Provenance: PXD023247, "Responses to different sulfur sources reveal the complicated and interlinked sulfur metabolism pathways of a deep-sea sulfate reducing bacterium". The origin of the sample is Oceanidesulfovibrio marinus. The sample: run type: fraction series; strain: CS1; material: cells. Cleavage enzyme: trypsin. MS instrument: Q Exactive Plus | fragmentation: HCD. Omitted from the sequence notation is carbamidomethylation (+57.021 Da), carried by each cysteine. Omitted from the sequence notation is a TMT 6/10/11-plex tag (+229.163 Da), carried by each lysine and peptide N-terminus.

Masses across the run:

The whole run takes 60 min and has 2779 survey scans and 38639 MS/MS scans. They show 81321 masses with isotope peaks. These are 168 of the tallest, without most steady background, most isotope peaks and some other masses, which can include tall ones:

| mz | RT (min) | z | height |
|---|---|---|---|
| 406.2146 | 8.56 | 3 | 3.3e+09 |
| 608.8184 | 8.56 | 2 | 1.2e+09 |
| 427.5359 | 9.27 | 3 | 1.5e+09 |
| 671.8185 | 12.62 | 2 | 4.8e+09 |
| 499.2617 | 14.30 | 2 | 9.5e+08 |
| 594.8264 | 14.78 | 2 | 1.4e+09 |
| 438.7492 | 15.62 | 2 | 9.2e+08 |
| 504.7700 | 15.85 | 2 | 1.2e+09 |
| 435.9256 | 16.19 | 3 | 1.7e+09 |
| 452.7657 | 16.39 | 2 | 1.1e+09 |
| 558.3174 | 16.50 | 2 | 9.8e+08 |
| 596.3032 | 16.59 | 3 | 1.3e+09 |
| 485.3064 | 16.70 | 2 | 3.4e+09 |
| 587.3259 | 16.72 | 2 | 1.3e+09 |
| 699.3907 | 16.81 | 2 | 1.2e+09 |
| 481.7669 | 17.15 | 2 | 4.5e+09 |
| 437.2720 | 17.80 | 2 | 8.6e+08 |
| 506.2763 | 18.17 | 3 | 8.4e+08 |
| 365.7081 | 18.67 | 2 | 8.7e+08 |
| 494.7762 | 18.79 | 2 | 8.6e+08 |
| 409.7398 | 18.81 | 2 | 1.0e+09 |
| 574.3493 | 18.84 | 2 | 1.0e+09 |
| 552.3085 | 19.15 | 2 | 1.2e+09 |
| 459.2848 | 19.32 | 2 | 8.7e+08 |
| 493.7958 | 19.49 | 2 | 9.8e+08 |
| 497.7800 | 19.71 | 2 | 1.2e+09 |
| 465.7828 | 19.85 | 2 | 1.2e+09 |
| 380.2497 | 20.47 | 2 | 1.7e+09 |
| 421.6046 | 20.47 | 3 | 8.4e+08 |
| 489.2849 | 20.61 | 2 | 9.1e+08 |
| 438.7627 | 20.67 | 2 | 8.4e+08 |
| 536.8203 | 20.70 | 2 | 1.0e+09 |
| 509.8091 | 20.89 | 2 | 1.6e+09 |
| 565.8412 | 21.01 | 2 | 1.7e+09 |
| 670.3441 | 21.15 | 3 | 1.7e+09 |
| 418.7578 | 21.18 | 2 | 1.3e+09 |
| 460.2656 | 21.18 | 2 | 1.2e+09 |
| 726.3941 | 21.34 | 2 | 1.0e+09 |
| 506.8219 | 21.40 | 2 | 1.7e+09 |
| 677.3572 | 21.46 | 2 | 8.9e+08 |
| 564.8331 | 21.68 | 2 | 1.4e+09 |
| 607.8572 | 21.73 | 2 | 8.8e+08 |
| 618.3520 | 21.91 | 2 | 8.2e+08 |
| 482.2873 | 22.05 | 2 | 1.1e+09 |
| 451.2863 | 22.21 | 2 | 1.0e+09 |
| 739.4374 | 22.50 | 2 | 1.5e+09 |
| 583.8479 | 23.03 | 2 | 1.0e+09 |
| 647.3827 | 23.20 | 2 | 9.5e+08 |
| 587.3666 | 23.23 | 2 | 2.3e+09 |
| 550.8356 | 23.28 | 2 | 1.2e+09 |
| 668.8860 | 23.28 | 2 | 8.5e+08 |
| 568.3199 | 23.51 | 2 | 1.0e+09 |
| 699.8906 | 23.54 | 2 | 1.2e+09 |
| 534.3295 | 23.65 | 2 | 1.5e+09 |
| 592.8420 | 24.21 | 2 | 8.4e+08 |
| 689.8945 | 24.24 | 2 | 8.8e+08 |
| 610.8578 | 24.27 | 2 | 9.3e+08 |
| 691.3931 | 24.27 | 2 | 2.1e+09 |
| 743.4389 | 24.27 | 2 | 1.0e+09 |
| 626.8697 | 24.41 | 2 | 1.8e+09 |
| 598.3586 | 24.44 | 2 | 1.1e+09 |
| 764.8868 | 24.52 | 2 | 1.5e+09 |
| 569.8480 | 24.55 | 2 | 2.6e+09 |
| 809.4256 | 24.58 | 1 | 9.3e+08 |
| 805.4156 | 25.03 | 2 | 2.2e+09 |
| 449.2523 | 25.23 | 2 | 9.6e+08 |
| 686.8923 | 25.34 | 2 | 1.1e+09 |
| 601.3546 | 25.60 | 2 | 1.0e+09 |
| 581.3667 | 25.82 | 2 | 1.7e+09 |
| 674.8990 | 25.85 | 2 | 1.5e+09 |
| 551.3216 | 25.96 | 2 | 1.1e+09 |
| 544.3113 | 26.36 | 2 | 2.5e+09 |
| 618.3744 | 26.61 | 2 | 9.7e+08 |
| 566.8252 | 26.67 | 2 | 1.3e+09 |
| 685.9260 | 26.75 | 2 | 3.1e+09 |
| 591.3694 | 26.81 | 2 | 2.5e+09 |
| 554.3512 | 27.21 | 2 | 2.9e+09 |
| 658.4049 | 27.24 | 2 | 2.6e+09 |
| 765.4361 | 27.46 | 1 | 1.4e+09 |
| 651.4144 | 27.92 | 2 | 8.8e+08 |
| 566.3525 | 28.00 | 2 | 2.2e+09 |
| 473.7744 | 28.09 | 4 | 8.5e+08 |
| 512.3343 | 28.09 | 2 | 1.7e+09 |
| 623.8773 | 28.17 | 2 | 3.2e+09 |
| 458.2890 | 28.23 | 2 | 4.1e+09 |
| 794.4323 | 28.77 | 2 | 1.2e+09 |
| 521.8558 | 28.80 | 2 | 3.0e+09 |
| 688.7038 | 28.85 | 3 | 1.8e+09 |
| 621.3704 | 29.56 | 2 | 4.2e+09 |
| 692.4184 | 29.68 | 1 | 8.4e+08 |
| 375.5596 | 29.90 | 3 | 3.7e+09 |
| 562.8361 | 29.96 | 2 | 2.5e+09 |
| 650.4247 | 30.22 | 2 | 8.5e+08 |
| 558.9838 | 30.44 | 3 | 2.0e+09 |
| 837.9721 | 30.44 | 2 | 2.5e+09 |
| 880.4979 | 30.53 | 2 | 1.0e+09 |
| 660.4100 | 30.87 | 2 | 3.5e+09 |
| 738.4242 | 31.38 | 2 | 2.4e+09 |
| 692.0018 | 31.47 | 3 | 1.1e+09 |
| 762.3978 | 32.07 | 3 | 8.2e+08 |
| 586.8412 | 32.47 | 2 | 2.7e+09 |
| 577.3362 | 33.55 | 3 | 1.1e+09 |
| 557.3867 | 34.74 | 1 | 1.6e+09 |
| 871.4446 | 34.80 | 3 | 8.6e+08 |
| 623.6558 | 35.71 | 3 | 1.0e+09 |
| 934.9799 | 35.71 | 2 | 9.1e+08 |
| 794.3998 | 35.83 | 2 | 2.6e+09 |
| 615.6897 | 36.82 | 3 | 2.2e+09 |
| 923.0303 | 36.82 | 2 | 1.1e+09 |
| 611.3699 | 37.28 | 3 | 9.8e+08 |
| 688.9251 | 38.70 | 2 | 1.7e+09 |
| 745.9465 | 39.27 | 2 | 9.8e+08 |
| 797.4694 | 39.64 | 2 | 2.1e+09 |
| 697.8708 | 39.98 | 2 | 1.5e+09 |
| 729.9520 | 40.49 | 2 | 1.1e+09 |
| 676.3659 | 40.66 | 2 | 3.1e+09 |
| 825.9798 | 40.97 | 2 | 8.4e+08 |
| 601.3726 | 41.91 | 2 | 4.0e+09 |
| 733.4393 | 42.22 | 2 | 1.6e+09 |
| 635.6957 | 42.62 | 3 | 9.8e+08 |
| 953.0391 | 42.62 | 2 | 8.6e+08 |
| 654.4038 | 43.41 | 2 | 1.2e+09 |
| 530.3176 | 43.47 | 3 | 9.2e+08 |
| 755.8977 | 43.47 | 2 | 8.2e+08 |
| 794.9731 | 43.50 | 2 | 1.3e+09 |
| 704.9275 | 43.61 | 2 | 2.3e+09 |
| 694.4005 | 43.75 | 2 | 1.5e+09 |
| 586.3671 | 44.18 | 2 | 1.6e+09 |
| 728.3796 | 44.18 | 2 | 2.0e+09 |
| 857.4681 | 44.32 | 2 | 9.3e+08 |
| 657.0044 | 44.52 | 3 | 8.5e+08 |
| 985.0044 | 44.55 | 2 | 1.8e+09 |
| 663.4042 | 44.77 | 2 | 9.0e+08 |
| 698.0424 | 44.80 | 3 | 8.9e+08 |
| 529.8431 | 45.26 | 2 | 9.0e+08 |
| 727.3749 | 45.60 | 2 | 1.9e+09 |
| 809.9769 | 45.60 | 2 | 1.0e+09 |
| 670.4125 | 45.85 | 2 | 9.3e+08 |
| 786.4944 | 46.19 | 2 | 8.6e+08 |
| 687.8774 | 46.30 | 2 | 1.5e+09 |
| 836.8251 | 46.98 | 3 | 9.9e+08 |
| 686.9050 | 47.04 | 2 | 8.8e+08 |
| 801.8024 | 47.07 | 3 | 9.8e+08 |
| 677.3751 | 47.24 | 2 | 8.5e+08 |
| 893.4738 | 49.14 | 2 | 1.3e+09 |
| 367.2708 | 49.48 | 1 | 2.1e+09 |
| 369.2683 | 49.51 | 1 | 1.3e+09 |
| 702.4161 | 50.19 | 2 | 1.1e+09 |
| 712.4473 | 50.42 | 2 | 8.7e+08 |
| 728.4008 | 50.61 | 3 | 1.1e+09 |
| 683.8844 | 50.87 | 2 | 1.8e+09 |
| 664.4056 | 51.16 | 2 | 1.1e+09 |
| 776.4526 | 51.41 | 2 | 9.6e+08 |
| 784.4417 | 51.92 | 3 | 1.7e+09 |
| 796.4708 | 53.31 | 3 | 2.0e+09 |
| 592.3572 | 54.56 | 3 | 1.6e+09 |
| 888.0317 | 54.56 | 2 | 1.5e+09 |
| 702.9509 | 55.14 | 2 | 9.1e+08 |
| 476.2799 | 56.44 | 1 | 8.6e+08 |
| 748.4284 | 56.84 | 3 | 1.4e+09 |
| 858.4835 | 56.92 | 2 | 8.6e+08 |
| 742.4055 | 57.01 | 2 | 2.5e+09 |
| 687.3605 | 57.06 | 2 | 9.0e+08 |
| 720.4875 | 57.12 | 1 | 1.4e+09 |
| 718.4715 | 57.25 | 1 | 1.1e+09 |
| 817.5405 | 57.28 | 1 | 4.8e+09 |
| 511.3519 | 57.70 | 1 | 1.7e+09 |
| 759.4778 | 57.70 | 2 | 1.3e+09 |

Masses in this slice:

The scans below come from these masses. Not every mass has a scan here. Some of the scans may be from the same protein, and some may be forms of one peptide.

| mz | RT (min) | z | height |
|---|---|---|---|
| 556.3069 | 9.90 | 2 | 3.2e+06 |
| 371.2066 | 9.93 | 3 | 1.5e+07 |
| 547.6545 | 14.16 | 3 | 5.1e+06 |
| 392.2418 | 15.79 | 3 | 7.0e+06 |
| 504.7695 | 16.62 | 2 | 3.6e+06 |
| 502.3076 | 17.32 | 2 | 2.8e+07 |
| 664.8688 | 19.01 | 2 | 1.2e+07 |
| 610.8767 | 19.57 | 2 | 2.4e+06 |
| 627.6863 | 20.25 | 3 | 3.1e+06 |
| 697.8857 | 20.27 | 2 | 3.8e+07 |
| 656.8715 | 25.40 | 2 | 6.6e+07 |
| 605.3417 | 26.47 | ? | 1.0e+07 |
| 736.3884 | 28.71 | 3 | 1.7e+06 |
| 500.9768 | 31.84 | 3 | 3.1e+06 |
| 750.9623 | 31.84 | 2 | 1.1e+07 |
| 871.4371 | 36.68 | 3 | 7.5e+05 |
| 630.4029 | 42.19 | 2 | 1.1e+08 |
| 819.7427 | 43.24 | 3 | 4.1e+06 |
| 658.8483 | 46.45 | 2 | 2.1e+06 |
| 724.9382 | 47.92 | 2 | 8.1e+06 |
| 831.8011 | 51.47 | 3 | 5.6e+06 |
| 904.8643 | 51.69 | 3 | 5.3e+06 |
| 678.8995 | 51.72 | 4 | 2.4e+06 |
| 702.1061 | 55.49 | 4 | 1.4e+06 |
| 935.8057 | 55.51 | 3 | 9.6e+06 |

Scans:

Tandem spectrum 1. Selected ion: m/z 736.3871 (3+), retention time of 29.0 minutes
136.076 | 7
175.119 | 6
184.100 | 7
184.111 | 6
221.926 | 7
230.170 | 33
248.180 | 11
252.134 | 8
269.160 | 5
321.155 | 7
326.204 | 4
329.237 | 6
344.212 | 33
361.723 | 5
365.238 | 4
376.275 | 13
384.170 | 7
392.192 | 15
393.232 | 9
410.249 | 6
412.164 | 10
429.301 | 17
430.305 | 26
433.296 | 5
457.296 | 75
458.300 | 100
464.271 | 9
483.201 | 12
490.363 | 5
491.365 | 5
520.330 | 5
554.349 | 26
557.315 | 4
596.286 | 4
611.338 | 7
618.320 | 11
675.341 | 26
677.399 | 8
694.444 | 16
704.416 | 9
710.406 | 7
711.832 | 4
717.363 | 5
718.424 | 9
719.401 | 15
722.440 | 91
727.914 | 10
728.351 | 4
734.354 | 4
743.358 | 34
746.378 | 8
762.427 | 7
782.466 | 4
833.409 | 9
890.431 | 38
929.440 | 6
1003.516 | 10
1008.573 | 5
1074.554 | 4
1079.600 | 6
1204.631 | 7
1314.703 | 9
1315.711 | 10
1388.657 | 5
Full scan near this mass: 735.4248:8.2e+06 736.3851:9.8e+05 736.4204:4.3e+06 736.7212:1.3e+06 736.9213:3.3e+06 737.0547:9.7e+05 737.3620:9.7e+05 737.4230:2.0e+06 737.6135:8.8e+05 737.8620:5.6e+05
Best hit: VGPAPAPPGCAIGSAGPTTSGR
Chance of being right: 0.95
From: Fe-S-containing hydro-lyase (DQK91_21625, A0A6P1ZAK1)
Identified fragments:
| m/z | ion |
|---|---|
| 722.440 | b6 |
| 890.431 | y10 |
| 743.358 | y16²⁺ |
| 230.170 | intact tag |
| 675.341 | y7 |
| 554.349 | b4 |
| 694.444 | a6 |
| 483.201 | PPGCA internal |
| 618.320 | y6 |
| 412.164 | PPGC internal |
| 1003.516 | y11 |
| 833.409 | y9 |
| 746.378 | y8 |
| 252.134 | y5-H2O²⁺ |
| 1204.631 | b11 |
| 329.237 | b1 |
| 175.119 | y1 |
| 1388.657 | y15 |
| 734.354 | y16-H2O²⁺ |
| 596.286 | PPGCAI internal |
| 1074.554 | y12 |

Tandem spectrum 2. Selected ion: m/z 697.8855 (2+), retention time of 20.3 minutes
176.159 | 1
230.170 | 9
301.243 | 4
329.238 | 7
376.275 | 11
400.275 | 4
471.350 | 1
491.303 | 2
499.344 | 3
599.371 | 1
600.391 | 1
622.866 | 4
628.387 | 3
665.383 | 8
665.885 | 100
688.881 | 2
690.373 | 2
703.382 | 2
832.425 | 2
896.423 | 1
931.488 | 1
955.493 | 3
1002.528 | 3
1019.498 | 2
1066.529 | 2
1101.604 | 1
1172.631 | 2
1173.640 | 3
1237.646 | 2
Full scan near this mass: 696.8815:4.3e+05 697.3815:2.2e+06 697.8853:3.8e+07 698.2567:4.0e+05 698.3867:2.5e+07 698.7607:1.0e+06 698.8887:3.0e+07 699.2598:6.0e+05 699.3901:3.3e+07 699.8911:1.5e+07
Best hit: VAVEM[Oxidation]EDK
Chance of being right: 0.99
From: HPF/RaiA family ribosome-associated protein (DQK91_18340, A0A6P1ZBH0)
Identified fragments:
| m/z | ion |
|---|---|
| 665.885 | prec-CH4SO²⁺ |
| 376.275 | y1 |
| 230.170 | intact tag |
| 329.238 | b1 |
| 400.275 | b2 |
| 301.243 | a1 |
| 1002.528 | y7-CH4SO |
| 955.493 | b7-CH4SO |
| 499.344 | b3 |
| 628.387 | b4 |
| 688.881 | prec-H2O²⁺ |
| 491.303 | y2 |
| 703.382 | y4-CH4SO |
| 1019.498 | b7 |
| 832.425 | y5-CH4SO |
| 1066.529 | y7 |
| 600.391 | a4 |
| 471.350 | a3 |
| 896.423 | y5 |
| 931.488 | y6-CH4SO |

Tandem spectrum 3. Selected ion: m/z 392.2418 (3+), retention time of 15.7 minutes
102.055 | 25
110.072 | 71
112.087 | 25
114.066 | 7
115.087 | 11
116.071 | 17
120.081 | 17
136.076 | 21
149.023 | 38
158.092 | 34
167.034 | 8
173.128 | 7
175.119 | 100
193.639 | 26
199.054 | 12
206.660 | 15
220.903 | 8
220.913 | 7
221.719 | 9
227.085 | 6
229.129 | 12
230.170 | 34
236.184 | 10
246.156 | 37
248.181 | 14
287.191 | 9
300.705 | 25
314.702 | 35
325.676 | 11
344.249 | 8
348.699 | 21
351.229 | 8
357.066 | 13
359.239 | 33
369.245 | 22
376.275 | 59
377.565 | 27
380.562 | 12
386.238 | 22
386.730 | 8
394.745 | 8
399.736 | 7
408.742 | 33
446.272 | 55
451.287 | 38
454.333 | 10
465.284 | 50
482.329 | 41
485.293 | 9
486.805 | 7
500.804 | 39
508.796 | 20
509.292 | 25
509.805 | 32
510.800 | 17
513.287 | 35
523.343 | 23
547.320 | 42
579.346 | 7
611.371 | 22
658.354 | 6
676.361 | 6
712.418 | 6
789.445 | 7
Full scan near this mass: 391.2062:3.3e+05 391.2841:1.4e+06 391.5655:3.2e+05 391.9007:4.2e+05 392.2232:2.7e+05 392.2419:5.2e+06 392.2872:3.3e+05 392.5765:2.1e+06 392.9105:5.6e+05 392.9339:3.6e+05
Best hit: RLETSLAR
Chance of being right: 0.99
From: Amino acid ABC transporter permease (E8L03_20115, A0ABX6NMH4)
Identified fragments:
| m/z | ion |
|---|---|
| 175.119 | y1 |
| 446.272 | y4 |
| 465.284 | b6²⁺ |
| 547.320 | y5 |
| 482.329 | b2-NH3 |
| 500.804 | b7²⁺ |
| 246.156 | y2 |
| 314.702 | b3²⁺ |
| 158.092 | y1-NH3 |
| 230.170 | intact tag |
| 408.742 | b5²⁺ |
| 359.239 | y3 |
| 193.639 | b1²⁺ |
| 112.087 | immonium R-NH3 |
| 102.055 | immonium E |
| 386.238 | prec-H2O³⁺ |
| 611.371 | b3-NH3 |
| 229.129 | y2-NH3 |
| 399.736 | b5-H2O²⁺ |
| 789.445 | y7 |
| 658.354 | y6-H2O |
| 676.361 | y6 |
| 712.418 | b4-NH3 |

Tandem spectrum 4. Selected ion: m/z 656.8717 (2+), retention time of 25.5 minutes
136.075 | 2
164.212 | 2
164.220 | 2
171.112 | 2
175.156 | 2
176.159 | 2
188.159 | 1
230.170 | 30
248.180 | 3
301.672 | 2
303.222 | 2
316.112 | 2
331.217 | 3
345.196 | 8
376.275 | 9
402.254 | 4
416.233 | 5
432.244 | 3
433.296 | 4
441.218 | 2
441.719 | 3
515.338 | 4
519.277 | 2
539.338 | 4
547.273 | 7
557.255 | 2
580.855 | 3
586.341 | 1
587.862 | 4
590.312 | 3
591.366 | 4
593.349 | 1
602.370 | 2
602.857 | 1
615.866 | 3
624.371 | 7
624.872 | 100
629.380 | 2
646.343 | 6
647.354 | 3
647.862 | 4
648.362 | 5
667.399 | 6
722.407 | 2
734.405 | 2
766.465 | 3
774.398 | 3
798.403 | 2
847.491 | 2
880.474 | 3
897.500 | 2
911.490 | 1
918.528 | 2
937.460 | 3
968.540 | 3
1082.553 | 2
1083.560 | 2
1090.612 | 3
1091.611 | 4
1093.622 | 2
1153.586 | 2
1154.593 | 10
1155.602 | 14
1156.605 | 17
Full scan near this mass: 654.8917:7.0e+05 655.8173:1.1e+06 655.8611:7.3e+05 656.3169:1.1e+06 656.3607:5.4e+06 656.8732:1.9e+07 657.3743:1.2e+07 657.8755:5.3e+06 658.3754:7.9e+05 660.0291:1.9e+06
Best hit: DAMVQYK
Chance of being right: 0.99
From: Fe-S-containing hydro-lyase (DQK91_21625, A0A6P1ZAK1)
Identified fragments:
| m/z | ion |
|---|---|
| 230.170 | intact tag |
| 376.275 | y1 |
| 345.196 | b1 |
| 547.273 | b3 |
| 667.399 | y3 |
| 646.343 | b4 |
| 416.233 | b2 |
| 648.362 | prec-H2O²⁺+i |
| 539.338 | y2 |
| 647.862 | prec-H2O²⁺ |
| 774.398 | b5 |
| 968.540 | y6 |
| 880.474 | y5-NH3 |
| 937.460 | b6 |
| 766.465 | y4 |
| 897.500 | y5 |
| 136.075 | immonium Y |
| 519.277 | a3 |

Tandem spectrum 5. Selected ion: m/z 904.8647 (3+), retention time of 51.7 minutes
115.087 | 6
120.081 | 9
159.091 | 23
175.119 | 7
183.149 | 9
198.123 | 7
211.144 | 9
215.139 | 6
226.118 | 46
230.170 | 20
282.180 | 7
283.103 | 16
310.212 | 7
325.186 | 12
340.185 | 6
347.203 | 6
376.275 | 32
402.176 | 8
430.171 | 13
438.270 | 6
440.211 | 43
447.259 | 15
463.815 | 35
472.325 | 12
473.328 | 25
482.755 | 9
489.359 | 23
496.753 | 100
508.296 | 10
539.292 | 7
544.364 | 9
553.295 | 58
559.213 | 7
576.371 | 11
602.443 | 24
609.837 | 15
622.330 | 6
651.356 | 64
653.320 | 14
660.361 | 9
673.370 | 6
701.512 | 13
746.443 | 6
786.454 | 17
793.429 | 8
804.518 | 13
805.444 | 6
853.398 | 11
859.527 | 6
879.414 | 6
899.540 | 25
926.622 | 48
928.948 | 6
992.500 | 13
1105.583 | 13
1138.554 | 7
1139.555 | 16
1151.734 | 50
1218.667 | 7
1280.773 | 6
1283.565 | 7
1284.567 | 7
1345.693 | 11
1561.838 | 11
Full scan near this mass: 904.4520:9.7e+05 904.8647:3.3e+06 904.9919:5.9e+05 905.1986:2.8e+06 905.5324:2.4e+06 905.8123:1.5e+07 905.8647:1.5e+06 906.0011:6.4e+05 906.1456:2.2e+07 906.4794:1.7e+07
Best hit: GHDNPELILTLEPQPQVILK
Chance of being right: 0.99
From: Iron ABC transporter substrate-binding protein (E8L03_11690, A0ABX6NG08)
Identified fragments:
| m/z | ion |
|---|---|
| 496.753 | b7²⁺ |
| 651.356 | b10-H2O²⁺ |
| 553.295 | b8²⁺ |
| 1151.734 | y8 |
| 926.622 | y6 |
| 226.118 | PQ internal |
| 440.211 | b6²⁺ |
| 463.815 | y6²⁺ |
| 376.275 | y1 |
| 602.443 | y3 |
| 489.359 | y2 |
| 230.170 | intact tag |
| 609.837 | b9²⁺ |
| 653.320 | b4 |
| 1105.583 | b8 |
| 992.500 | b7 |
| 701.512 | y4 |
| 325.186 | PQV internal |
| 576.371 | y8²⁺ |
| 1561.838 | b12 |
| 660.361 | b10²⁺ |
| 1218.667 | b9 |
| 198.123 | PQ-CO internal |
| 879.414 | b6 |
| 215.139 | LT internal |
| 1280.773 | y9 |
| 340.185 | PEL internal |
| 438.270 | PQVI internal |
Likely interfering peptide: EQFEVYNPYTEQVIAMAPK/3 at m/z 905.82, with y2 473.328, y3 544.364, y5 746.443, y6 859.527, b7 1139.555

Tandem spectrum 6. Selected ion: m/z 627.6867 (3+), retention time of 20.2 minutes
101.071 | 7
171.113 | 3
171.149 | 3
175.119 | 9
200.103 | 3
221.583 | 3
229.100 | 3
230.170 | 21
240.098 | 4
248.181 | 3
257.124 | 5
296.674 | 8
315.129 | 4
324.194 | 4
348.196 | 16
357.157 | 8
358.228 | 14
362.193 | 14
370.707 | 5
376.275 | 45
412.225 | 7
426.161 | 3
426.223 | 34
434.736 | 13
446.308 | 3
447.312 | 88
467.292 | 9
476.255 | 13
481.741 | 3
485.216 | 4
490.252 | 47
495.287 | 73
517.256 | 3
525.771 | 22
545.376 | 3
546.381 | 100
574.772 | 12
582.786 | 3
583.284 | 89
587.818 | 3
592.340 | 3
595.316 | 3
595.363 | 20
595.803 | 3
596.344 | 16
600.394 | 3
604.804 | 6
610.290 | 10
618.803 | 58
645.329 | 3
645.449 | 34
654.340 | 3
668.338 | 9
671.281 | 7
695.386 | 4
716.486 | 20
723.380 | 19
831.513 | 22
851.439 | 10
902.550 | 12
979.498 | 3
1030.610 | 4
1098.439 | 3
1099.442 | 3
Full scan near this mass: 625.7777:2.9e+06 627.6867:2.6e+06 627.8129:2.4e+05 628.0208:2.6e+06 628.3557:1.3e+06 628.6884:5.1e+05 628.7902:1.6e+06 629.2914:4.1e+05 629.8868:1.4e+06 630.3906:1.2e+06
Best hit: QHPMQQAN[Deamidated]AVVAK
Chance of being right: 0.99
From: HPF/RaiA family ribosome-associated protein (DQK91_18340, A0A6P1ZBH0)
Identified fragments:
| m/z | ion |
|---|---|
| 546.381 | y3 |
| 583.284 | b8²⁺ |
| 447.312 | y2 |
| 495.287 | b2 |
| 618.803 | b9²⁺ |
| 490.252 | b6²⁺ |
| 376.275 | y1 |
| 426.223 | b5²⁺ |
| 645.449 | y4 |
| 831.513 | y6 |
| 525.771 | b7²⁺ |
| 230.170 | intact tag |
| 716.486 | y5 |
| 723.380 | b4 |
| 358.228 | b1 |
| 362.193 | b4²⁺ |
| 902.550 | y7 |
| 574.772 | b8-NH3²⁺ |
| 610.290 | b9-NH3²⁺ |
| 851.439 | b5 |
| 467.292 | a2 |
| 668.338 | b10²⁺ |
| 296.674 | b3²⁺ |
| 357.157 | PMQ internal |
| 671.281 | PMQQAN[Deamidated] internal |
| 101.071 | immonium Q |
| 257.124 | QQ internal |
| 315.129 | QAN[Deamidated] internal |
| 1030.610 | y8 |
| 485.216 | PMQQ internal |
| 695.386 | a4 |
| 229.100 | PM internal |
| 481.741 | b6-NH3²⁺ |
| 171.113 | AV internal |
| 979.498 | b6 |
| 200.103 | QA internal |
| 517.256 | b7-NH3²⁺ |
| 592.340 | b3 |

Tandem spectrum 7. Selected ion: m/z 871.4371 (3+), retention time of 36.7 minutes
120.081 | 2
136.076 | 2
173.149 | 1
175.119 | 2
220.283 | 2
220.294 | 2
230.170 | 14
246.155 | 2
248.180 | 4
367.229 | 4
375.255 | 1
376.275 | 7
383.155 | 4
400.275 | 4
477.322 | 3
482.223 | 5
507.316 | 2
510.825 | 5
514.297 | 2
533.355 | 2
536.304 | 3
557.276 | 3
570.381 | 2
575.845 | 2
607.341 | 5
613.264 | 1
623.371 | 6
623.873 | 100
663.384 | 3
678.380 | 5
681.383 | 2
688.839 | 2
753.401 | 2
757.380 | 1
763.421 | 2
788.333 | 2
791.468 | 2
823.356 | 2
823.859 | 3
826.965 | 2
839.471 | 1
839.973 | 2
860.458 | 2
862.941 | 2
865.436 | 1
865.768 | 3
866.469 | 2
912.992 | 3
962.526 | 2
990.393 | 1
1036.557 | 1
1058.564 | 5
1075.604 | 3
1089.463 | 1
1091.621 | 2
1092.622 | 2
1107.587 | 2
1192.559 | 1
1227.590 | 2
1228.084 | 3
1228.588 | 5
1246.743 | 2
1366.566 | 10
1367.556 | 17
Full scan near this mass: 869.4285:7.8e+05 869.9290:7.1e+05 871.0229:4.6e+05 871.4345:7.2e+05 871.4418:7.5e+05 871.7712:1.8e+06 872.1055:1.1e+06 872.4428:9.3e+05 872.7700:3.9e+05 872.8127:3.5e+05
Best hit: no confident match

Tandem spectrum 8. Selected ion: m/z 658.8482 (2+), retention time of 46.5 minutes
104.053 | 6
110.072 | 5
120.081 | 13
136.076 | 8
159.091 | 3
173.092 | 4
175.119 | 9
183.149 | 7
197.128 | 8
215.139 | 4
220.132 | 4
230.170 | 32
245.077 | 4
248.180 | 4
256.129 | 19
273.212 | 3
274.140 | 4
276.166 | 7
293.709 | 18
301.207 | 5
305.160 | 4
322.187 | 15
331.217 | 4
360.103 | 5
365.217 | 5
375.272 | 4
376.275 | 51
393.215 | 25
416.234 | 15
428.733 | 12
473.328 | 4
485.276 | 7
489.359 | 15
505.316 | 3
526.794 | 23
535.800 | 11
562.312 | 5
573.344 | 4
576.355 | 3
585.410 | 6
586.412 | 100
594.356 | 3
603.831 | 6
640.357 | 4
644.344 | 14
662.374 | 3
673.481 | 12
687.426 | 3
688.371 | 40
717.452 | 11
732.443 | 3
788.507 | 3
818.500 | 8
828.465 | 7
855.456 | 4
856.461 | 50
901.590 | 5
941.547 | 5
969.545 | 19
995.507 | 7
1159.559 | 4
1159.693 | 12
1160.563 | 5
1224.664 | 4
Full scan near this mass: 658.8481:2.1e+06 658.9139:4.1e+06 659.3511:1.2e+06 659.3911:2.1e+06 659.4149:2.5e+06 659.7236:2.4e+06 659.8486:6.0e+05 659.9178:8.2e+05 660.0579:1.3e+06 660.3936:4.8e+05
Best hit: TMSIFGEFR
Chance of being right: 0.90
From: Iron ABC transporter substrate-binding protein (E8L03_11690, A0ABX6NG08)
Identified fragments:
| m/z | ion |
|---|---|
| 230.170 | intact tag |
| 322.187 | y2 |
| 120.081 | immonium F |
| 175.119 | y1 |
| 995.507 | b7 |
| 104.053 | immonium M |
| 331.217 | b1 |
| 305.160 | y2-NH3 |
| 662.374 | b4 |

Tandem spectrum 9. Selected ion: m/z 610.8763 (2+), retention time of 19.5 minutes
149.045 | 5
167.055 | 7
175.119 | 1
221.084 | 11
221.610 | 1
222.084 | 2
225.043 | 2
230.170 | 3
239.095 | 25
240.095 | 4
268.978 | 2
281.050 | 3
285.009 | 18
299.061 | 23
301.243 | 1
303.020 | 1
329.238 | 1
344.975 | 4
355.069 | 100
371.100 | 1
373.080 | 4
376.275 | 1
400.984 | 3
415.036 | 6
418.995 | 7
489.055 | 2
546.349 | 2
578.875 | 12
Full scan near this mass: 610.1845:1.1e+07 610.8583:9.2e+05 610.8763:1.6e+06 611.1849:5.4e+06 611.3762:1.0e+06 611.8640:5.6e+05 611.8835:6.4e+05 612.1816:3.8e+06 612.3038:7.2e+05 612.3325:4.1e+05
Best hit: VAVQM[Oxidation]AK
Chance of being right: 0.30
From: Quinone oxidoreductase (DQK91_17140, A0A6P1ZEE4), if the peptide is right
Identified fragments:
| m/z | ion |
|---|---|
| 578.875 | prec-CH4SO²⁺ |
| 230.170 | intact tag |
| 329.238 | b1 |
| 376.275 | y1 |
| 301.243 | a1 |

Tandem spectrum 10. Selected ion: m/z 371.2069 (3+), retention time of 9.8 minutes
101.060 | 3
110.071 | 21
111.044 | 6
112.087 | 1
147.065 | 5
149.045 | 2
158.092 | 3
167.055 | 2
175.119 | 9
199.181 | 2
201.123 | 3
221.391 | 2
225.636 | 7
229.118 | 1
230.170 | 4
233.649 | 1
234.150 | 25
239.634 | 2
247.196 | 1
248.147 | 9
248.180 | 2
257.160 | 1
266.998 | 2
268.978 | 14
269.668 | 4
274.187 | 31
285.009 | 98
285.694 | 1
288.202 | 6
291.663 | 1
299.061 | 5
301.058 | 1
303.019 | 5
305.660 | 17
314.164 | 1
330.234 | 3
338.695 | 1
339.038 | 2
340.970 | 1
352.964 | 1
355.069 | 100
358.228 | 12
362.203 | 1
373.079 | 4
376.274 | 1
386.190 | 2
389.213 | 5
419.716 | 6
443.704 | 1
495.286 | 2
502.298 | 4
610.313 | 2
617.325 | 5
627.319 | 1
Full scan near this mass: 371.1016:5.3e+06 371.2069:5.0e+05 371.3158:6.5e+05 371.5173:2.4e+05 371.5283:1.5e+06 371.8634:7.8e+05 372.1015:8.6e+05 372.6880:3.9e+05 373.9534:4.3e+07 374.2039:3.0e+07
Best hit: QHDLDVR
Chance of being right: 0.99
From: Chromosomal replication initiator protein DnaA (E8L03_14455, A0ABX6NHH5)
Identified fragments:
| m/z | ion |
|---|---|
| 274.187 | y2 |
| 110.071 | immonium H |
| 305.660 | b3²⁺ |
| 358.228 | b1 |
| 175.119 | y1 |
| 248.147 | b2²⁺ |
| 419.716 | b5²⁺ |
| 617.325 | y5 |
| 389.213 | y3 |
| 230.170 | intact tag |
| 502.298 | y4 |
| 330.234 | a1 |
| 158.092 | y1-NH3 |
| 610.313 | b3 |
| 495.286 | b2 |
| 239.634 | b2-NH3²⁺ |
| 257.160 | y2-NH3 |
| 362.203 | b4²⁺ |
| 112.087 | immonium R-NH3 |

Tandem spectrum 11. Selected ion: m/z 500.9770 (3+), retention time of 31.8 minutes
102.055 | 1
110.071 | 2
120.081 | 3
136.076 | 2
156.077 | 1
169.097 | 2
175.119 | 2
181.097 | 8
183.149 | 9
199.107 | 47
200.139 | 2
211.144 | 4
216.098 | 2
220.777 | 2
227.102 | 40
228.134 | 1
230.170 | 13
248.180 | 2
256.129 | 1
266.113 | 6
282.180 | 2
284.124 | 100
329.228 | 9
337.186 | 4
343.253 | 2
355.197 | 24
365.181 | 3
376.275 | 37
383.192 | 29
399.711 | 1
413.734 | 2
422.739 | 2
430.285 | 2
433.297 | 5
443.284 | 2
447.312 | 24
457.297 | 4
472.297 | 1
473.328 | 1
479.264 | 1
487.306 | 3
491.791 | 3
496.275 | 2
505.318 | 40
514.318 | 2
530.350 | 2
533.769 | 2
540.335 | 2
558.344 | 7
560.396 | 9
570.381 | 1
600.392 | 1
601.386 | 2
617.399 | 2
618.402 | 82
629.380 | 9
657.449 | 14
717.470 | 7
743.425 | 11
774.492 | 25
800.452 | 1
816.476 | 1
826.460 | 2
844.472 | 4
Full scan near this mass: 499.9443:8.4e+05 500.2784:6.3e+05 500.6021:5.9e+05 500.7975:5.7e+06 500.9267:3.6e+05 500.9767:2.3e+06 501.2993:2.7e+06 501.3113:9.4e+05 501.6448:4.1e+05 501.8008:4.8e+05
Best hit: LNTANTPLAK
Chance of being right: 0.99
From: Cyclophilin-like domain-containing protein (DQK91_16420, A0A6P1ZD12)
Identified fragments:
| m/z | ion |
|---|---|
| 376.275 | y1 |
| 447.312 | y2 |
| 657.449 | y4 |
| 230.170 | intact tag |
| 743.425 | b5 |
| 329.228 | y4²⁺ |
| 560.396 | y3 |
| 629.380 | b4 |
| 558.344 | b3 |
| 844.472 | b6 |
| 457.297 | b2 |
| 430.285 | y2-NH3 |
| 343.253 | b1 |
| 601.386 | a4 |
| 826.460 | b6-H2O |
| 540.335 | b3-H2O |
| 530.350 | a3 |
| 282.180 | PLA internal |
| 816.476 | a6 |
| 472.297 | y7²⁺ |

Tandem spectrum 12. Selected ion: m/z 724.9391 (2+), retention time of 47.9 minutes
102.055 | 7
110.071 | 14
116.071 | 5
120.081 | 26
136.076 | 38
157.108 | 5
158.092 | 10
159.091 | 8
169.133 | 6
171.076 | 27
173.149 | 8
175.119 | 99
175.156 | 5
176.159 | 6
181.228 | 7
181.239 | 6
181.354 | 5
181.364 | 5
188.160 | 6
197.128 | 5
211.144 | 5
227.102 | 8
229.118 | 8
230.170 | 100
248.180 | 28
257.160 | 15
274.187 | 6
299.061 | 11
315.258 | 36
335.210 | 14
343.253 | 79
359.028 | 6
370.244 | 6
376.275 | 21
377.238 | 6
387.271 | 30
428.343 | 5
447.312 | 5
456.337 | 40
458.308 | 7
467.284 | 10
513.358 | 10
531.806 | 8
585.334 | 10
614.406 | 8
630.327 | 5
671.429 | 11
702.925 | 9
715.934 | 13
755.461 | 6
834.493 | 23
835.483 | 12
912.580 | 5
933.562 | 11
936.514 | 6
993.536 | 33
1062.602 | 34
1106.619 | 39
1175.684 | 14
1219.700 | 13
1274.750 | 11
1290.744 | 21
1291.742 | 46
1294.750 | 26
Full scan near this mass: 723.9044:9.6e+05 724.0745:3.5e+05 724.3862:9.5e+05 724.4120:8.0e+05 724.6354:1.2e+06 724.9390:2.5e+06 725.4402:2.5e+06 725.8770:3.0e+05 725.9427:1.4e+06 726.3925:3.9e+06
Best hit: LLGTGYVELVR
Chance of being right: 0.99
From: Amino acid ABC transporter permease (E8L03_20115, A0ABX6NMH4)
Identified fragments:
| m/z | ion |
|---|---|
| 230.170 | intact tag |
| 175.119 | y1 |
| 343.253 | b1 |
| 456.337 | b2 |
| 1106.619 | y10 |
| 136.076 | immonium Y |
| 315.258 | a1 |
| 1062.602 | b8 |
| 993.536 | y9 |
| 387.271 | y3 |
| 834.493 | b6 |
| 257.160 | y2-NH3 |
| 1175.684 | b9 |
| 715.934 | prec-H2O²⁺ |
| 671.429 | b5 |
| 1274.750 | b10 |
| 933.562 | b7 |
| 513.358 | b3 |
| 158.092 | y1-NH3 |
| 614.406 | b4 |
| 229.118 | VE internal |
| 102.055 | immonium E |
| 274.187 | y2 |
| 370.244 | y3-NH3 |
| 936.514 | y8 |
| 428.343 | a2 |
| 157.108 | y1-H2O |

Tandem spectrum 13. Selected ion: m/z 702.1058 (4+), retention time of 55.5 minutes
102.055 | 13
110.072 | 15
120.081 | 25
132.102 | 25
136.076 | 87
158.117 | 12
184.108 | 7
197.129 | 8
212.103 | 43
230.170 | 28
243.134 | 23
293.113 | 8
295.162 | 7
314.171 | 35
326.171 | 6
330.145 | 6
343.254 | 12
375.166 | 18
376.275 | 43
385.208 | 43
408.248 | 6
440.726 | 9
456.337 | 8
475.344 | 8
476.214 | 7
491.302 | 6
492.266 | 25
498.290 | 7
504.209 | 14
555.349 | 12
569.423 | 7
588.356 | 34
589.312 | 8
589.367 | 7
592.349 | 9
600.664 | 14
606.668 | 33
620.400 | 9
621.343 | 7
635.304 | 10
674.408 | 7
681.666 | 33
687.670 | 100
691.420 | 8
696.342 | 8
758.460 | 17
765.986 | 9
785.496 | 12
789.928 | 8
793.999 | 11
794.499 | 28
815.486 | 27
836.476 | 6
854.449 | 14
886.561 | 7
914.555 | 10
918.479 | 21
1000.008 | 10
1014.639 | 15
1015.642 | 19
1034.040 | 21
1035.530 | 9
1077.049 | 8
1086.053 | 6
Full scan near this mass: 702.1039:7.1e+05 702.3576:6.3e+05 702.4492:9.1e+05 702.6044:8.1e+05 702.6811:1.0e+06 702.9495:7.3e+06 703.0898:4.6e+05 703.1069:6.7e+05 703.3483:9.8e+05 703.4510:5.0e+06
Best hit: DFPLLVVNDAHGAEQYATPNYEL
Chance of being right: 0.99
From: Fe-S-containing hydro-lyase (DQK91_21625, A0A6P1ZAK1)
Identified fragments:
| m/z | ion |
|---|---|
| 136.076 | immonium Y |
| 230.170 | intact tag |
| 815.486 | b5 |
| 492.266 | b2 |
| 132.102 | y1 |
| 120.081 | immonium F |
| 243.134 | y2-H2O |
| 918.479 | b15²⁺ |
| 375.166 | PNY internal |
| 110.072 | immonium H |
| 854.449 | b14²⁺ |
| 504.209 | PNYE internal |
| 102.055 | immonium E |
| 635.304 | y5 |
| 1000.008 | b16²⁺ |
| 914.555 | b6 |
| 1035.530 | b17²⁺ |
| 1077.049 | b18-H2O²⁺ |
| 789.928 | b13²⁺ |
| 476.214 | TPNY internal |
| 886.561 | a6 |
| 1086.053 | b18²⁺ |

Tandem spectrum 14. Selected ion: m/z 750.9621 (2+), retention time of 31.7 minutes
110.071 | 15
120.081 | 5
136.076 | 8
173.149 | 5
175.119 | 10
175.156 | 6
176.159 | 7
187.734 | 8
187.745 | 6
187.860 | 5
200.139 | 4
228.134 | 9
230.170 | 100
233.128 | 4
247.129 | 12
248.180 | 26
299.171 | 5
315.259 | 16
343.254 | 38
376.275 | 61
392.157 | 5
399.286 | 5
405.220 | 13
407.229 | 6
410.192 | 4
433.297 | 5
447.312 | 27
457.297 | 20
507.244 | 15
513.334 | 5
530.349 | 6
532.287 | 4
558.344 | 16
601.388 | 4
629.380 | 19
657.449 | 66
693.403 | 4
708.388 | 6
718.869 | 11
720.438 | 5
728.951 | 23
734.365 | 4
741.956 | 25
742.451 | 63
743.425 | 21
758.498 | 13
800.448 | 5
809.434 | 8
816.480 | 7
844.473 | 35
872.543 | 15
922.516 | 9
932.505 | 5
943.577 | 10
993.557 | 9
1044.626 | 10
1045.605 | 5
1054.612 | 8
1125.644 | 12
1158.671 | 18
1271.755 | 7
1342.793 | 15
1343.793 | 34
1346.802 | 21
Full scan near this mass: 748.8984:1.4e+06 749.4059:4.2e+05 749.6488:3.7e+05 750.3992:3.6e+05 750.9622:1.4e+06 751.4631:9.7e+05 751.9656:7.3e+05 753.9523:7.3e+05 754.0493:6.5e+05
Same neutral mass as scan 11, at another charge and at about the same time. The peaks in common include scan 11's b2, b3, b4, b5, b6, y1, y2 and y4.
Best hit: LNTANTPLAK
Chance of being right: 0.99
From: Cyclophilin-like domain-containing protein (DQK91_16420, A0A6P1ZD12)
Identified fragments:
| m/z | ion |
|---|---|
| 230.170 | intact tag |
| 657.449 | y4 |
| 742.451 | prec-NH3²⁺ |
| 376.275 | y1 |
| 343.254 | b1 |
| 844.473 | b6 |
| 447.312 | y2 |
| 741.956 | prec-H2O²⁺ |
| 743.425 | b5 |
| 457.297 | b2 |
| 629.380 | b4 |
| 1158.671 | y9 |
| 315.259 | a1 |
| 558.344 | b3 |
| 872.543 | y6 |
| 758.498 | y5 |
| 1125.644 | b9 |
| 1044.626 | y8 |
| 943.577 | y7 |
| 1054.612 | b8 |
| 816.480 | a6 |
| 530.349 | a3 |
| 601.388 | a4 |

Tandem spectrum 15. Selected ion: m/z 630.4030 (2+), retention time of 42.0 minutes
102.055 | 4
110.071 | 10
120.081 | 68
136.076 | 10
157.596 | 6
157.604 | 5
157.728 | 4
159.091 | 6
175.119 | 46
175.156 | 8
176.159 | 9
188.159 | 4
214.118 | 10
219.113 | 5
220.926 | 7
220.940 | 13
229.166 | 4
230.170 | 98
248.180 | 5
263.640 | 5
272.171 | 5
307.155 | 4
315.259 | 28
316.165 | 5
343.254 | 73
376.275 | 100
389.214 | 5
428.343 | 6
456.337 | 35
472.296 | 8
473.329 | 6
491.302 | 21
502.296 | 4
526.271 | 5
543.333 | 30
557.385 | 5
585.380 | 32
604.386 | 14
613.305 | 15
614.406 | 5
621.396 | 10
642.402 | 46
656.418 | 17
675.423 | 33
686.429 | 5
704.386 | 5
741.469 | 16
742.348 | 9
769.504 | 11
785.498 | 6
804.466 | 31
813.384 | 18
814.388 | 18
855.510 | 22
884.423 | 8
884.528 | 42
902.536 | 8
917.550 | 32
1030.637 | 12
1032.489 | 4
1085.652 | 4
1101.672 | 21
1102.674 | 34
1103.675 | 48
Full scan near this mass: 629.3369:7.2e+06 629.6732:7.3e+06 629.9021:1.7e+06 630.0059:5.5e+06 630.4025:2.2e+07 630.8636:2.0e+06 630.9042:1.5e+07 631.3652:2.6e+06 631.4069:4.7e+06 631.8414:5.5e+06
Best hit: LIEALDK
Chance of being right: 0.99
From: Fe-S-containing hydro-lyase (DQK91_21625, A0A6P1ZAK1)
Identified fragments:
| m/z | ion |
|---|---|
| 376.275 | y1 |
| 230.170 | intact tag |
| 343.254 | b1 |
| 884.528 | b6 |
| 456.337 | b2 |
| 675.423 | y4 |
| 585.380 | b3 |
| 917.550 | y6 |
| 804.466 | y5 |
| 315.259 | a1 |
| 491.302 | y2 |
| 656.418 | b4 |
| 604.386 | y3 |
| 769.504 | b5 |
| 621.396 | prec-H2O²⁺ |
| 428.343 | a2 |
| 557.385 | a3 |
| 102.055 | immonium E |
Likely interfering peptide: IEAVVNFAAESHVDR/3 at m/z 629.34, with y1 175.119, y3 389.214, b2 472.296, y4 526.271, b3 543.333, y5 613.305, b4 642.402, b5 741.469, y6 742.348, y7 813.384, b6 855.510, y8 884.423

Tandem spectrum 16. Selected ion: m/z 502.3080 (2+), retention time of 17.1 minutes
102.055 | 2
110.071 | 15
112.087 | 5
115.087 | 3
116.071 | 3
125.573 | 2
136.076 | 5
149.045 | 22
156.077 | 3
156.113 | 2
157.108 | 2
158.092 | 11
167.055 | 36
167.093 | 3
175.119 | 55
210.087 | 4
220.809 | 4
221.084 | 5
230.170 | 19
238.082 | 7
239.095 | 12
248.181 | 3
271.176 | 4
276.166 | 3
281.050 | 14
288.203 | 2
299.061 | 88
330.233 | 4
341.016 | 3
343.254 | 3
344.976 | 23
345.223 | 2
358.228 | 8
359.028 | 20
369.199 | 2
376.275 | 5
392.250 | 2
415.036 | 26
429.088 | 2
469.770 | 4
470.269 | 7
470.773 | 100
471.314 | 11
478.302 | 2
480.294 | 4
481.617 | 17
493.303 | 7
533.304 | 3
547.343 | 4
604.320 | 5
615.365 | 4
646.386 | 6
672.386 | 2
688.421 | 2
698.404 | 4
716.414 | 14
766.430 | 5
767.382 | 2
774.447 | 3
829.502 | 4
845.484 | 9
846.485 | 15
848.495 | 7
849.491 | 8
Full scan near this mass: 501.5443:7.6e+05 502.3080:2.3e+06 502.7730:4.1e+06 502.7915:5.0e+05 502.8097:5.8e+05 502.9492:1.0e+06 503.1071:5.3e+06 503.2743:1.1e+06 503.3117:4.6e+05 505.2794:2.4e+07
Best hit: QLSGTIR
Chance of being right: 0.75
From: Cyclophilin-like domain-containing protein (DQK91_16420, A0A6P1ZD12), if the peptide is right
Identified fragments:
| m/z | ion |
|---|---|
| 175.119 | y1 |
| 230.170 | intact tag |
| 716.414 | b5 |
| 471.314 | b2 |
| 158.092 | y1-NH3 |
| 358.228 | b1 |
| 493.303 | prec-H2O²⁺ |
| 646.386 | y6 |
| 112.087 | immonium R-NH3 |
| 271.176 | y2-NH3 |
| 615.365 | b4 |
| 698.404 | b5-H2O |
| 829.502 | b6 |
| 330.233 | a1 |
| 533.304 | y5 |
| 688.421 | a5 |
| 157.108 | y1-H2O |
| 288.203 | y2 |

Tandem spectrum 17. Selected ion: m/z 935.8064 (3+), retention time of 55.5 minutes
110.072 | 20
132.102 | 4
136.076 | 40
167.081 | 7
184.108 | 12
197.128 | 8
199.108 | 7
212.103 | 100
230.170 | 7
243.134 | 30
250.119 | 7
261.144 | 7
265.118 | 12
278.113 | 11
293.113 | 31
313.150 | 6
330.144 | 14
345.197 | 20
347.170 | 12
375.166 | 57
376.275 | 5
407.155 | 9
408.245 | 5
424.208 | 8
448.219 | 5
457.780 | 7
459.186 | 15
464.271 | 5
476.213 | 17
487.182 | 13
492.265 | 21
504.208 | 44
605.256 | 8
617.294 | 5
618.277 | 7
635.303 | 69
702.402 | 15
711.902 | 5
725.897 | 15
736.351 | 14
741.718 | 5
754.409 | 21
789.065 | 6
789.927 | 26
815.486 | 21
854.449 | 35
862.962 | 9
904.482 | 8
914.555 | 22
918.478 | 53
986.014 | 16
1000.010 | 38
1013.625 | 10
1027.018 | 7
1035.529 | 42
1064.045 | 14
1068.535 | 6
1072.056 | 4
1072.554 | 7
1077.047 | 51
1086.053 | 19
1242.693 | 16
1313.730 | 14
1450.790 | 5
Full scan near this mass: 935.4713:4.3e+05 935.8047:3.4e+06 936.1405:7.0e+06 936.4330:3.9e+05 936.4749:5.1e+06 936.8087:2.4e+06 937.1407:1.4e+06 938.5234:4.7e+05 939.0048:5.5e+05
Same neutral mass as scan 13, in a different charge state and at about the same time. The peaks in common include that scan's b13²⁺, b14²⁺, b15²⁺, b16²⁺, b17²⁺, b18²⁺, y1 and y5.
Best hit: DFPLLVVNDAHGAEQYATPNYEL
Chance of being right: 0.99
From: Fe-S-containing hydro-lyase (DQK91_21625, A0A6P1ZAK1)
Identified fragments:
| m/z | ion |
|---|---|
| 212.103 | PN internal |
| 635.303 | y5 |
| 375.166 | PNY internal |
| 918.478 | b15²⁺ |
| 1077.047 | b18-H2O²⁺ |
| 504.208 | PNYE internal |
| 1035.529 | b17²⁺ |
| 136.076 | immonium Y |
| 1000.010 | b16²⁺ |
| 854.449 | b14²⁺ |
| 293.113 | YE internal |
| 243.134 | y2-H2O |
| 789.927 | b13²⁺ |
| 914.555 | b6 |
| 815.486 | b5 |
| 492.265 | b2 |
| 754.409 | b12²⁺ |
| 345.197 | b1 |
| 110.072 | immonium H |
| 1086.053 | b18²⁺ |
| 476.213 | TPNY internal |
| 1242.693 | b9 |
| 702.402 | b4 |
| 725.897 | b11²⁺ |
| 736.351 | y6 |
| 1313.730 | b10 |
| 184.108 | PN-CO internal |
| 265.118 | YE-CO internal |
| 278.113 | NY internal |
| 1013.625 | b7 |
| 407.155 | NYE internal |
| 424.208 | y3 |
| 250.119 | NY-CO internal |
| 230.170 | intact tag |
| 261.144 | y2 |
| 199.108 | TP internal |
| 618.277 | y5-NH3 |
| 1027.018 | b17-NH3²⁺ |
| 313.150 | TPN internal |
| 464.271 | a2 |
| 1450.790 | b11 |
| 617.294 | y5-H2O |
| 132.102 | y1 |

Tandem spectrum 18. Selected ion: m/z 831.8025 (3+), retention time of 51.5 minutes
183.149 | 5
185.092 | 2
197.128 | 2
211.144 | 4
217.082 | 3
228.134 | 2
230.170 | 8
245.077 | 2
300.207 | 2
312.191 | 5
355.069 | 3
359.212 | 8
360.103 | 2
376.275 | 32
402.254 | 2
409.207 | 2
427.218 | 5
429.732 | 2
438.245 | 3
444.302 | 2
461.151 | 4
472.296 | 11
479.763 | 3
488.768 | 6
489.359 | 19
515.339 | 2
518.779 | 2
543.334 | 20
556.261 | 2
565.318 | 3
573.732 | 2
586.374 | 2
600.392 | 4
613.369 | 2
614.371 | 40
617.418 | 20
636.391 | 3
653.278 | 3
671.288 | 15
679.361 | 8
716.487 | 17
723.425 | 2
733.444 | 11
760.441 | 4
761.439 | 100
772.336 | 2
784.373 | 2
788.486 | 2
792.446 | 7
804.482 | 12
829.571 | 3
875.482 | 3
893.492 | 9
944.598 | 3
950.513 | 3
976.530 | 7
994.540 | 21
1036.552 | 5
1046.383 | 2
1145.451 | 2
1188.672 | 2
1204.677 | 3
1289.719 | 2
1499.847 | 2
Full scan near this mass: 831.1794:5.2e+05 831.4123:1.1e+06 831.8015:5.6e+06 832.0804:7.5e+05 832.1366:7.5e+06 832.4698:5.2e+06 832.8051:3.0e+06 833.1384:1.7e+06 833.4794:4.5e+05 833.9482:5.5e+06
Best hit: ATYNLTTPLTDEDIVQLK
Chance of being right: 0.99
From: Fe-S-containing hydro-lyase (DQK91_21625, A0A6P1ZAK1)
Identified fragments:
| m/z | ion |
|---|---|
| 376.275 | y1 |
| 994.540 | b7 |
| 617.418 | y3 |
| 489.359 | y2 |
| 716.487 | y4 |
| 671.288 | PLTDED internal |
| 893.492 | b6 |
| 230.170 | intact tag |
| 679.361 | b4 |
| 792.446 | b5 |
| 976.530 | b7-H2O |
| 312.191 | TPL internal |
| 427.218 | PLTD internal |
| 461.151 | TDED internal |
| 600.392 | y3-NH3 |
| 944.598 | y6 |
| 1204.677 | b9 |
| 829.571 | y5 |
| 875.482 | b6-H2O |
| 565.318 | b3 |
| 556.261 | PLTDE internal |
| 1188.672 | y8 |
| 402.254 | b2 |
| 1499.847 | y11 |
| 360.103 | DED internal |
| 1289.719 | y9 |

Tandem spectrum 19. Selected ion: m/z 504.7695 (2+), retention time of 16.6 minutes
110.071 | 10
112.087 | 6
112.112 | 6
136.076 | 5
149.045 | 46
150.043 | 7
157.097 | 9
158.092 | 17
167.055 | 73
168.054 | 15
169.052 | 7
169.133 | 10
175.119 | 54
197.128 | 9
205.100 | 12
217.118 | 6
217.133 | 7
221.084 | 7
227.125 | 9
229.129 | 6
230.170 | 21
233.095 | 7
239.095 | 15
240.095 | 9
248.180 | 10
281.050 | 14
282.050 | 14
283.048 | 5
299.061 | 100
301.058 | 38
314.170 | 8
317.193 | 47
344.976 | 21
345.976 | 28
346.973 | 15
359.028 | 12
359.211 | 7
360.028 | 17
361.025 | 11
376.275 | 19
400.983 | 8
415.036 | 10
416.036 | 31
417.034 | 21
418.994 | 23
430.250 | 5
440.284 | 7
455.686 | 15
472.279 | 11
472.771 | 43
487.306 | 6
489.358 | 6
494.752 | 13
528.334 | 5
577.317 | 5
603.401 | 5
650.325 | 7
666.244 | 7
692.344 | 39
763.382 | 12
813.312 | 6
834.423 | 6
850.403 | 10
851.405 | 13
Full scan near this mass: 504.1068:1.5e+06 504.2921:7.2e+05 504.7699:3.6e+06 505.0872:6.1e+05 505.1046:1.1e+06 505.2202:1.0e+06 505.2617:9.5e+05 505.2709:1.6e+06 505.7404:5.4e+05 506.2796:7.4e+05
Best hit: EAFDAAR
Chance of being right: 0.99
From: HPF/RaiA family ribosome-associated protein (DQK91_18340, A0A6P1ZBH0)
Identified fragments:
| m/z | ion |
|---|---|
| 175.119 | y1 |
| 317.193 | y3 |
| 692.344 | b4 |
| 230.170 | intact tag |
| 158.092 | y1-NH3 |
| 763.382 | b5 |
| 359.211 | b1 |
| 650.325 | y6 |
| 834.423 | b6 |
| 112.087 | immonium R-NH3 |
| 229.129 | y2-NH3 |
| 430.250 | b2 |
| 577.317 | b3 |

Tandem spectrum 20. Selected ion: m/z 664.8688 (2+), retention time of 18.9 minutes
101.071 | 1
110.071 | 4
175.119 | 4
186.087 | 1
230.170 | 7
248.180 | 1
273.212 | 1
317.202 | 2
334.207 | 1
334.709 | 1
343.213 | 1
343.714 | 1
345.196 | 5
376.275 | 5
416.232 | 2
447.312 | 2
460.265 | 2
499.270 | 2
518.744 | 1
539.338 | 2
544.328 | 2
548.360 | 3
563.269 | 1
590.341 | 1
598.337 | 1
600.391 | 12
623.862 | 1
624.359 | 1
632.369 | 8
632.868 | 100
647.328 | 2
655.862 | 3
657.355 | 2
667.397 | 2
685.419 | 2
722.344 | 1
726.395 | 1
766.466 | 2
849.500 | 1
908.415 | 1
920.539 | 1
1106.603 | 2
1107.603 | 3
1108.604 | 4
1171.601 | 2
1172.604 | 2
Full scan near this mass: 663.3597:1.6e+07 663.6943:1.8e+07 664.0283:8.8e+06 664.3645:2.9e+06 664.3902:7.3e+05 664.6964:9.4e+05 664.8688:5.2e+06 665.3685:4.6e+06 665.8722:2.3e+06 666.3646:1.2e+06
Against scan 4, the neutral mass is about 15.99 Da heavier. Shared peaks include that scan's b1, b2, y1, y2, y3 and y4. Shifted by that mass: that scan's b3 to 563.269.
Best hit: DAM[Oxidation]VQYK
Chance of being right: 0.90
From: Fe-S-containing hydro-lyase (DQK91_21625, A0A6P1ZAK1)
Identified fragments:
| m/z | ion |
|---|---|
| 632.868 | prec-CH4SO²⁺ |
| 230.170 | intact tag |
| 376.275 | y1 |
| 345.196 | b1 |
| 655.862 | prec-H2O²⁺ |
| 539.338 | y2 |
| 667.397 | y3 |
| 416.232 | b2 |
| 317.202 | a1 |
| 766.466 | y4 |
| 499.270 | b3-CH4SO |
| 920.539 | y6-CH4SO |
| 101.071 | immonium Q |
| 849.500 | y5-CH4SO |
| 726.395 | b5-CH4SO |
| 563.269 | b3 |
| 598.337 | b4-CH4SO |

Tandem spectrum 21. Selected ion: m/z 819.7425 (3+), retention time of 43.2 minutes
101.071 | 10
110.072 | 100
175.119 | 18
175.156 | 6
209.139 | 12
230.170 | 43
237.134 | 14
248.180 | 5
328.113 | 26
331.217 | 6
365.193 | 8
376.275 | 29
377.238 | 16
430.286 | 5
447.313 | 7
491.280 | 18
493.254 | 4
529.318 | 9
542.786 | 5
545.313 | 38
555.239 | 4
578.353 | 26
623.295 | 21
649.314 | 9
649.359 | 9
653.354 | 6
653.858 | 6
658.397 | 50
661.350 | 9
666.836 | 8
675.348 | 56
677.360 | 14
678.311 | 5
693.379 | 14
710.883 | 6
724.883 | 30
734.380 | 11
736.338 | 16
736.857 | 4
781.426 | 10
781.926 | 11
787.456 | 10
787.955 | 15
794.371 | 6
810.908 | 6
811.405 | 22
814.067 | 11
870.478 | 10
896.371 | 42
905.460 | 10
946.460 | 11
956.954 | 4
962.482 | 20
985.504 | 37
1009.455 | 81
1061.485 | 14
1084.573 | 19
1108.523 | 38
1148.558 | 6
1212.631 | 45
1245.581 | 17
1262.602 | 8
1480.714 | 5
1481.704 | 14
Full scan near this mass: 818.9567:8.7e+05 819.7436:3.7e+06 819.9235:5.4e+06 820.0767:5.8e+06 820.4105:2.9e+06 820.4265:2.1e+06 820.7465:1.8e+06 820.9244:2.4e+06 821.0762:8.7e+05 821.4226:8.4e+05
Best hit: TVDIPDDVQHVICSGSGCLR
Chance of being right: 0.99
From: Iron ABC transporter substrate-binding protein (E8L03_11690, A0ABX6NG08)
Identified fragments:
| m/z | ion |
|---|---|
| 110.072 | immonium H |
| 1009.455 | y9 |
| 675.348 | b10²⁺ |
| 658.397 | b4 |
| 1212.631 | b9 |
| 230.170 | intact tag |
| 896.371 | y8 |
| 1108.523 | y10 |
| 545.313 | b3 |
| 985.504 | b7 |
| 724.883 | b11²⁺ |
| 328.113 | PDD internal |
| 623.295 | y11²⁺ |
| 1084.573 | b8 |
| 175.119 | y1 |
| 1245.581 | y11 |
| 736.338 | y7 |
| 237.134 | HV internal |
| 209.139 | HV-CO internal |
| 814.067 | prec-NH3³⁺ |
| 781.926 | b12²⁺+i |
| 870.478 | b6 |
| 781.426 | b12²⁺ |
| 101.071 | immonium Q |
| 649.314 | y6 |
| 666.836 | b10-NH3²⁺ |
| 365.193 | VQH internal |
| 794.371 | y14²⁺ |
| 331.217 | b1 |
| 430.286 | b2 |
| 736.857 | y13²⁺ |
| 555.239 | PDDVQ internal |
| 956.954 | y17²⁺ |

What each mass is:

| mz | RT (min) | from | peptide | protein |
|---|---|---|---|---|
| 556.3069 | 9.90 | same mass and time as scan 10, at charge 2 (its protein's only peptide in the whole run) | QHDLDVR | Chromosomal replication initiator protein DnaA (A0ABX6NHH5) (rests on one peptide) |
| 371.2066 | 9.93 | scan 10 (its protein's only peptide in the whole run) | QHDLDVR | Chromosomal replication initiator protein DnaA (A0ABX6NHH5) (rests on one peptide) |
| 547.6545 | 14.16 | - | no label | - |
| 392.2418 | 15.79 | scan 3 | RLETSLAR | Amino acid ABC transporter permease (A0ABX6NMH4) |
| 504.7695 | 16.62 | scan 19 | EAFDAAR | HPF/RaiA family ribosome-associated protein (A0A6P1ZBH0) |
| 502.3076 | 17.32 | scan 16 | QLSGTIR (uncertain) | Cyclophilin-like domain-containing protein (A0A6P1ZD12), if the peptide is right |
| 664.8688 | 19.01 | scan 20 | DAM[Oxidation]VQYK | Fe-S-containing hydro-lyase (A0A6P1ZAK1) |
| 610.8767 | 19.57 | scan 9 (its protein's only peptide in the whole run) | VAVQM[Oxidation]AK (only a guess) | Quinone oxidoreductase (A0A6P1ZEE4), if the peptide is right (rests on one peptide) |
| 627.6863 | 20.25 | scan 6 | QHPMQQAN[Deamidated]AVVAK | HPF/RaiA family ribosome-associated protein (A0A6P1ZBH0) |
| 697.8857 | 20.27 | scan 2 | VAVEM[Oxidation]EDK | HPF/RaiA family ribosome-associated protein (A0A6P1ZBH0) |
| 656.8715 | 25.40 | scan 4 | DAMVQYK | Fe-S-containing hydro-lyase (A0A6P1ZAK1) |
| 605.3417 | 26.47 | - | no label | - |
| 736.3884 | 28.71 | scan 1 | VGPAPAPPGCAIGSAGPTTSGR | Fe-S-containing hydro-lyase (A0A6P1ZAK1) |
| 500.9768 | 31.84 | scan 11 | LNTANTPLAK | Cyclophilin-like domain-containing protein (A0A6P1ZD12) |
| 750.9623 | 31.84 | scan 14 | LNTANTPLAK | Cyclophilin-like domain-containing protein (A0A6P1ZD12) |
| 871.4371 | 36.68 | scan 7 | no label | - |
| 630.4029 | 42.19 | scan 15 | LIEALDK | Fe-S-containing hydro-lyase (A0A6P1ZAK1) |
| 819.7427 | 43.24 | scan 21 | TVDIPDDVQHVICSGSGCLR | Iron ABC transporter substrate-binding protein (A0ABX6NG08) |
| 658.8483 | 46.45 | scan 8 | TMSIFGEFR | Iron ABC transporter substrate-binding protein (A0ABX6NG08) |
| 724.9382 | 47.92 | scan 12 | LLGTGYVELVR | Amino acid ABC transporter permease (A0ABX6NMH4) |
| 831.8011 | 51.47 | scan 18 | ATYNLTTPLTDEDIVQLK | Fe-S-containing hydro-lyase (A0A6P1ZAK1) |
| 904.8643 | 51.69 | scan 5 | GHDNPELILTLEPQPQVILK | Iron ABC transporter substrate-binding protein (A0ABX6NG08) |
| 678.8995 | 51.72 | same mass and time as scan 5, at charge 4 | GHDNPELILTLEPQPQVILK | Iron ABC transporter substrate-binding protein (A0ABX6NG08) |
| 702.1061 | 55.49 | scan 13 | DFPLLVVNDAHGAEQYATPNYEL | Fe-S-containing hydro-lyase (A0A6P1ZAK1) |
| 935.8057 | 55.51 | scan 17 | DFPLLVVNDAHGAEQYATPNYEL | Fe-S-containing hydro-lyase (A0A6P1ZAK1) |

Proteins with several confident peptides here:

- Scans 1, 4, 13, 15, 17, 18 and 20: 5 peptides of Fe-S-containing hydro-lyase (DQK91_21625, A0A6P1ZAK1). These scans cover residues 2-19, 41-47, 63-84, 112-118 and 159-181 of its 181 residues.
- Scans 2, 6 and 19: 3 peptides of HPF/RaiA family ribosome-associated protein (DQK91_18340, A0A6P1ZBH0). These scans cover residues 42-49, 92-98 and 114-126 of its 189 residues.
- Scans 3 and 12: 2 peptides of Amino acid ABC transporter permease (E8L03_20115, A0ABX6NMH4). These scans cover residues 67-77 and 251-258 of its 261 residues.
- Scans 5, 8 and 21: 3 peptides of Iron ABC transporter substrate-binding protein (E8L03_11690, A0ABX6NG08). These scans cover residues 41-60 and 98-126 of its 375 residues.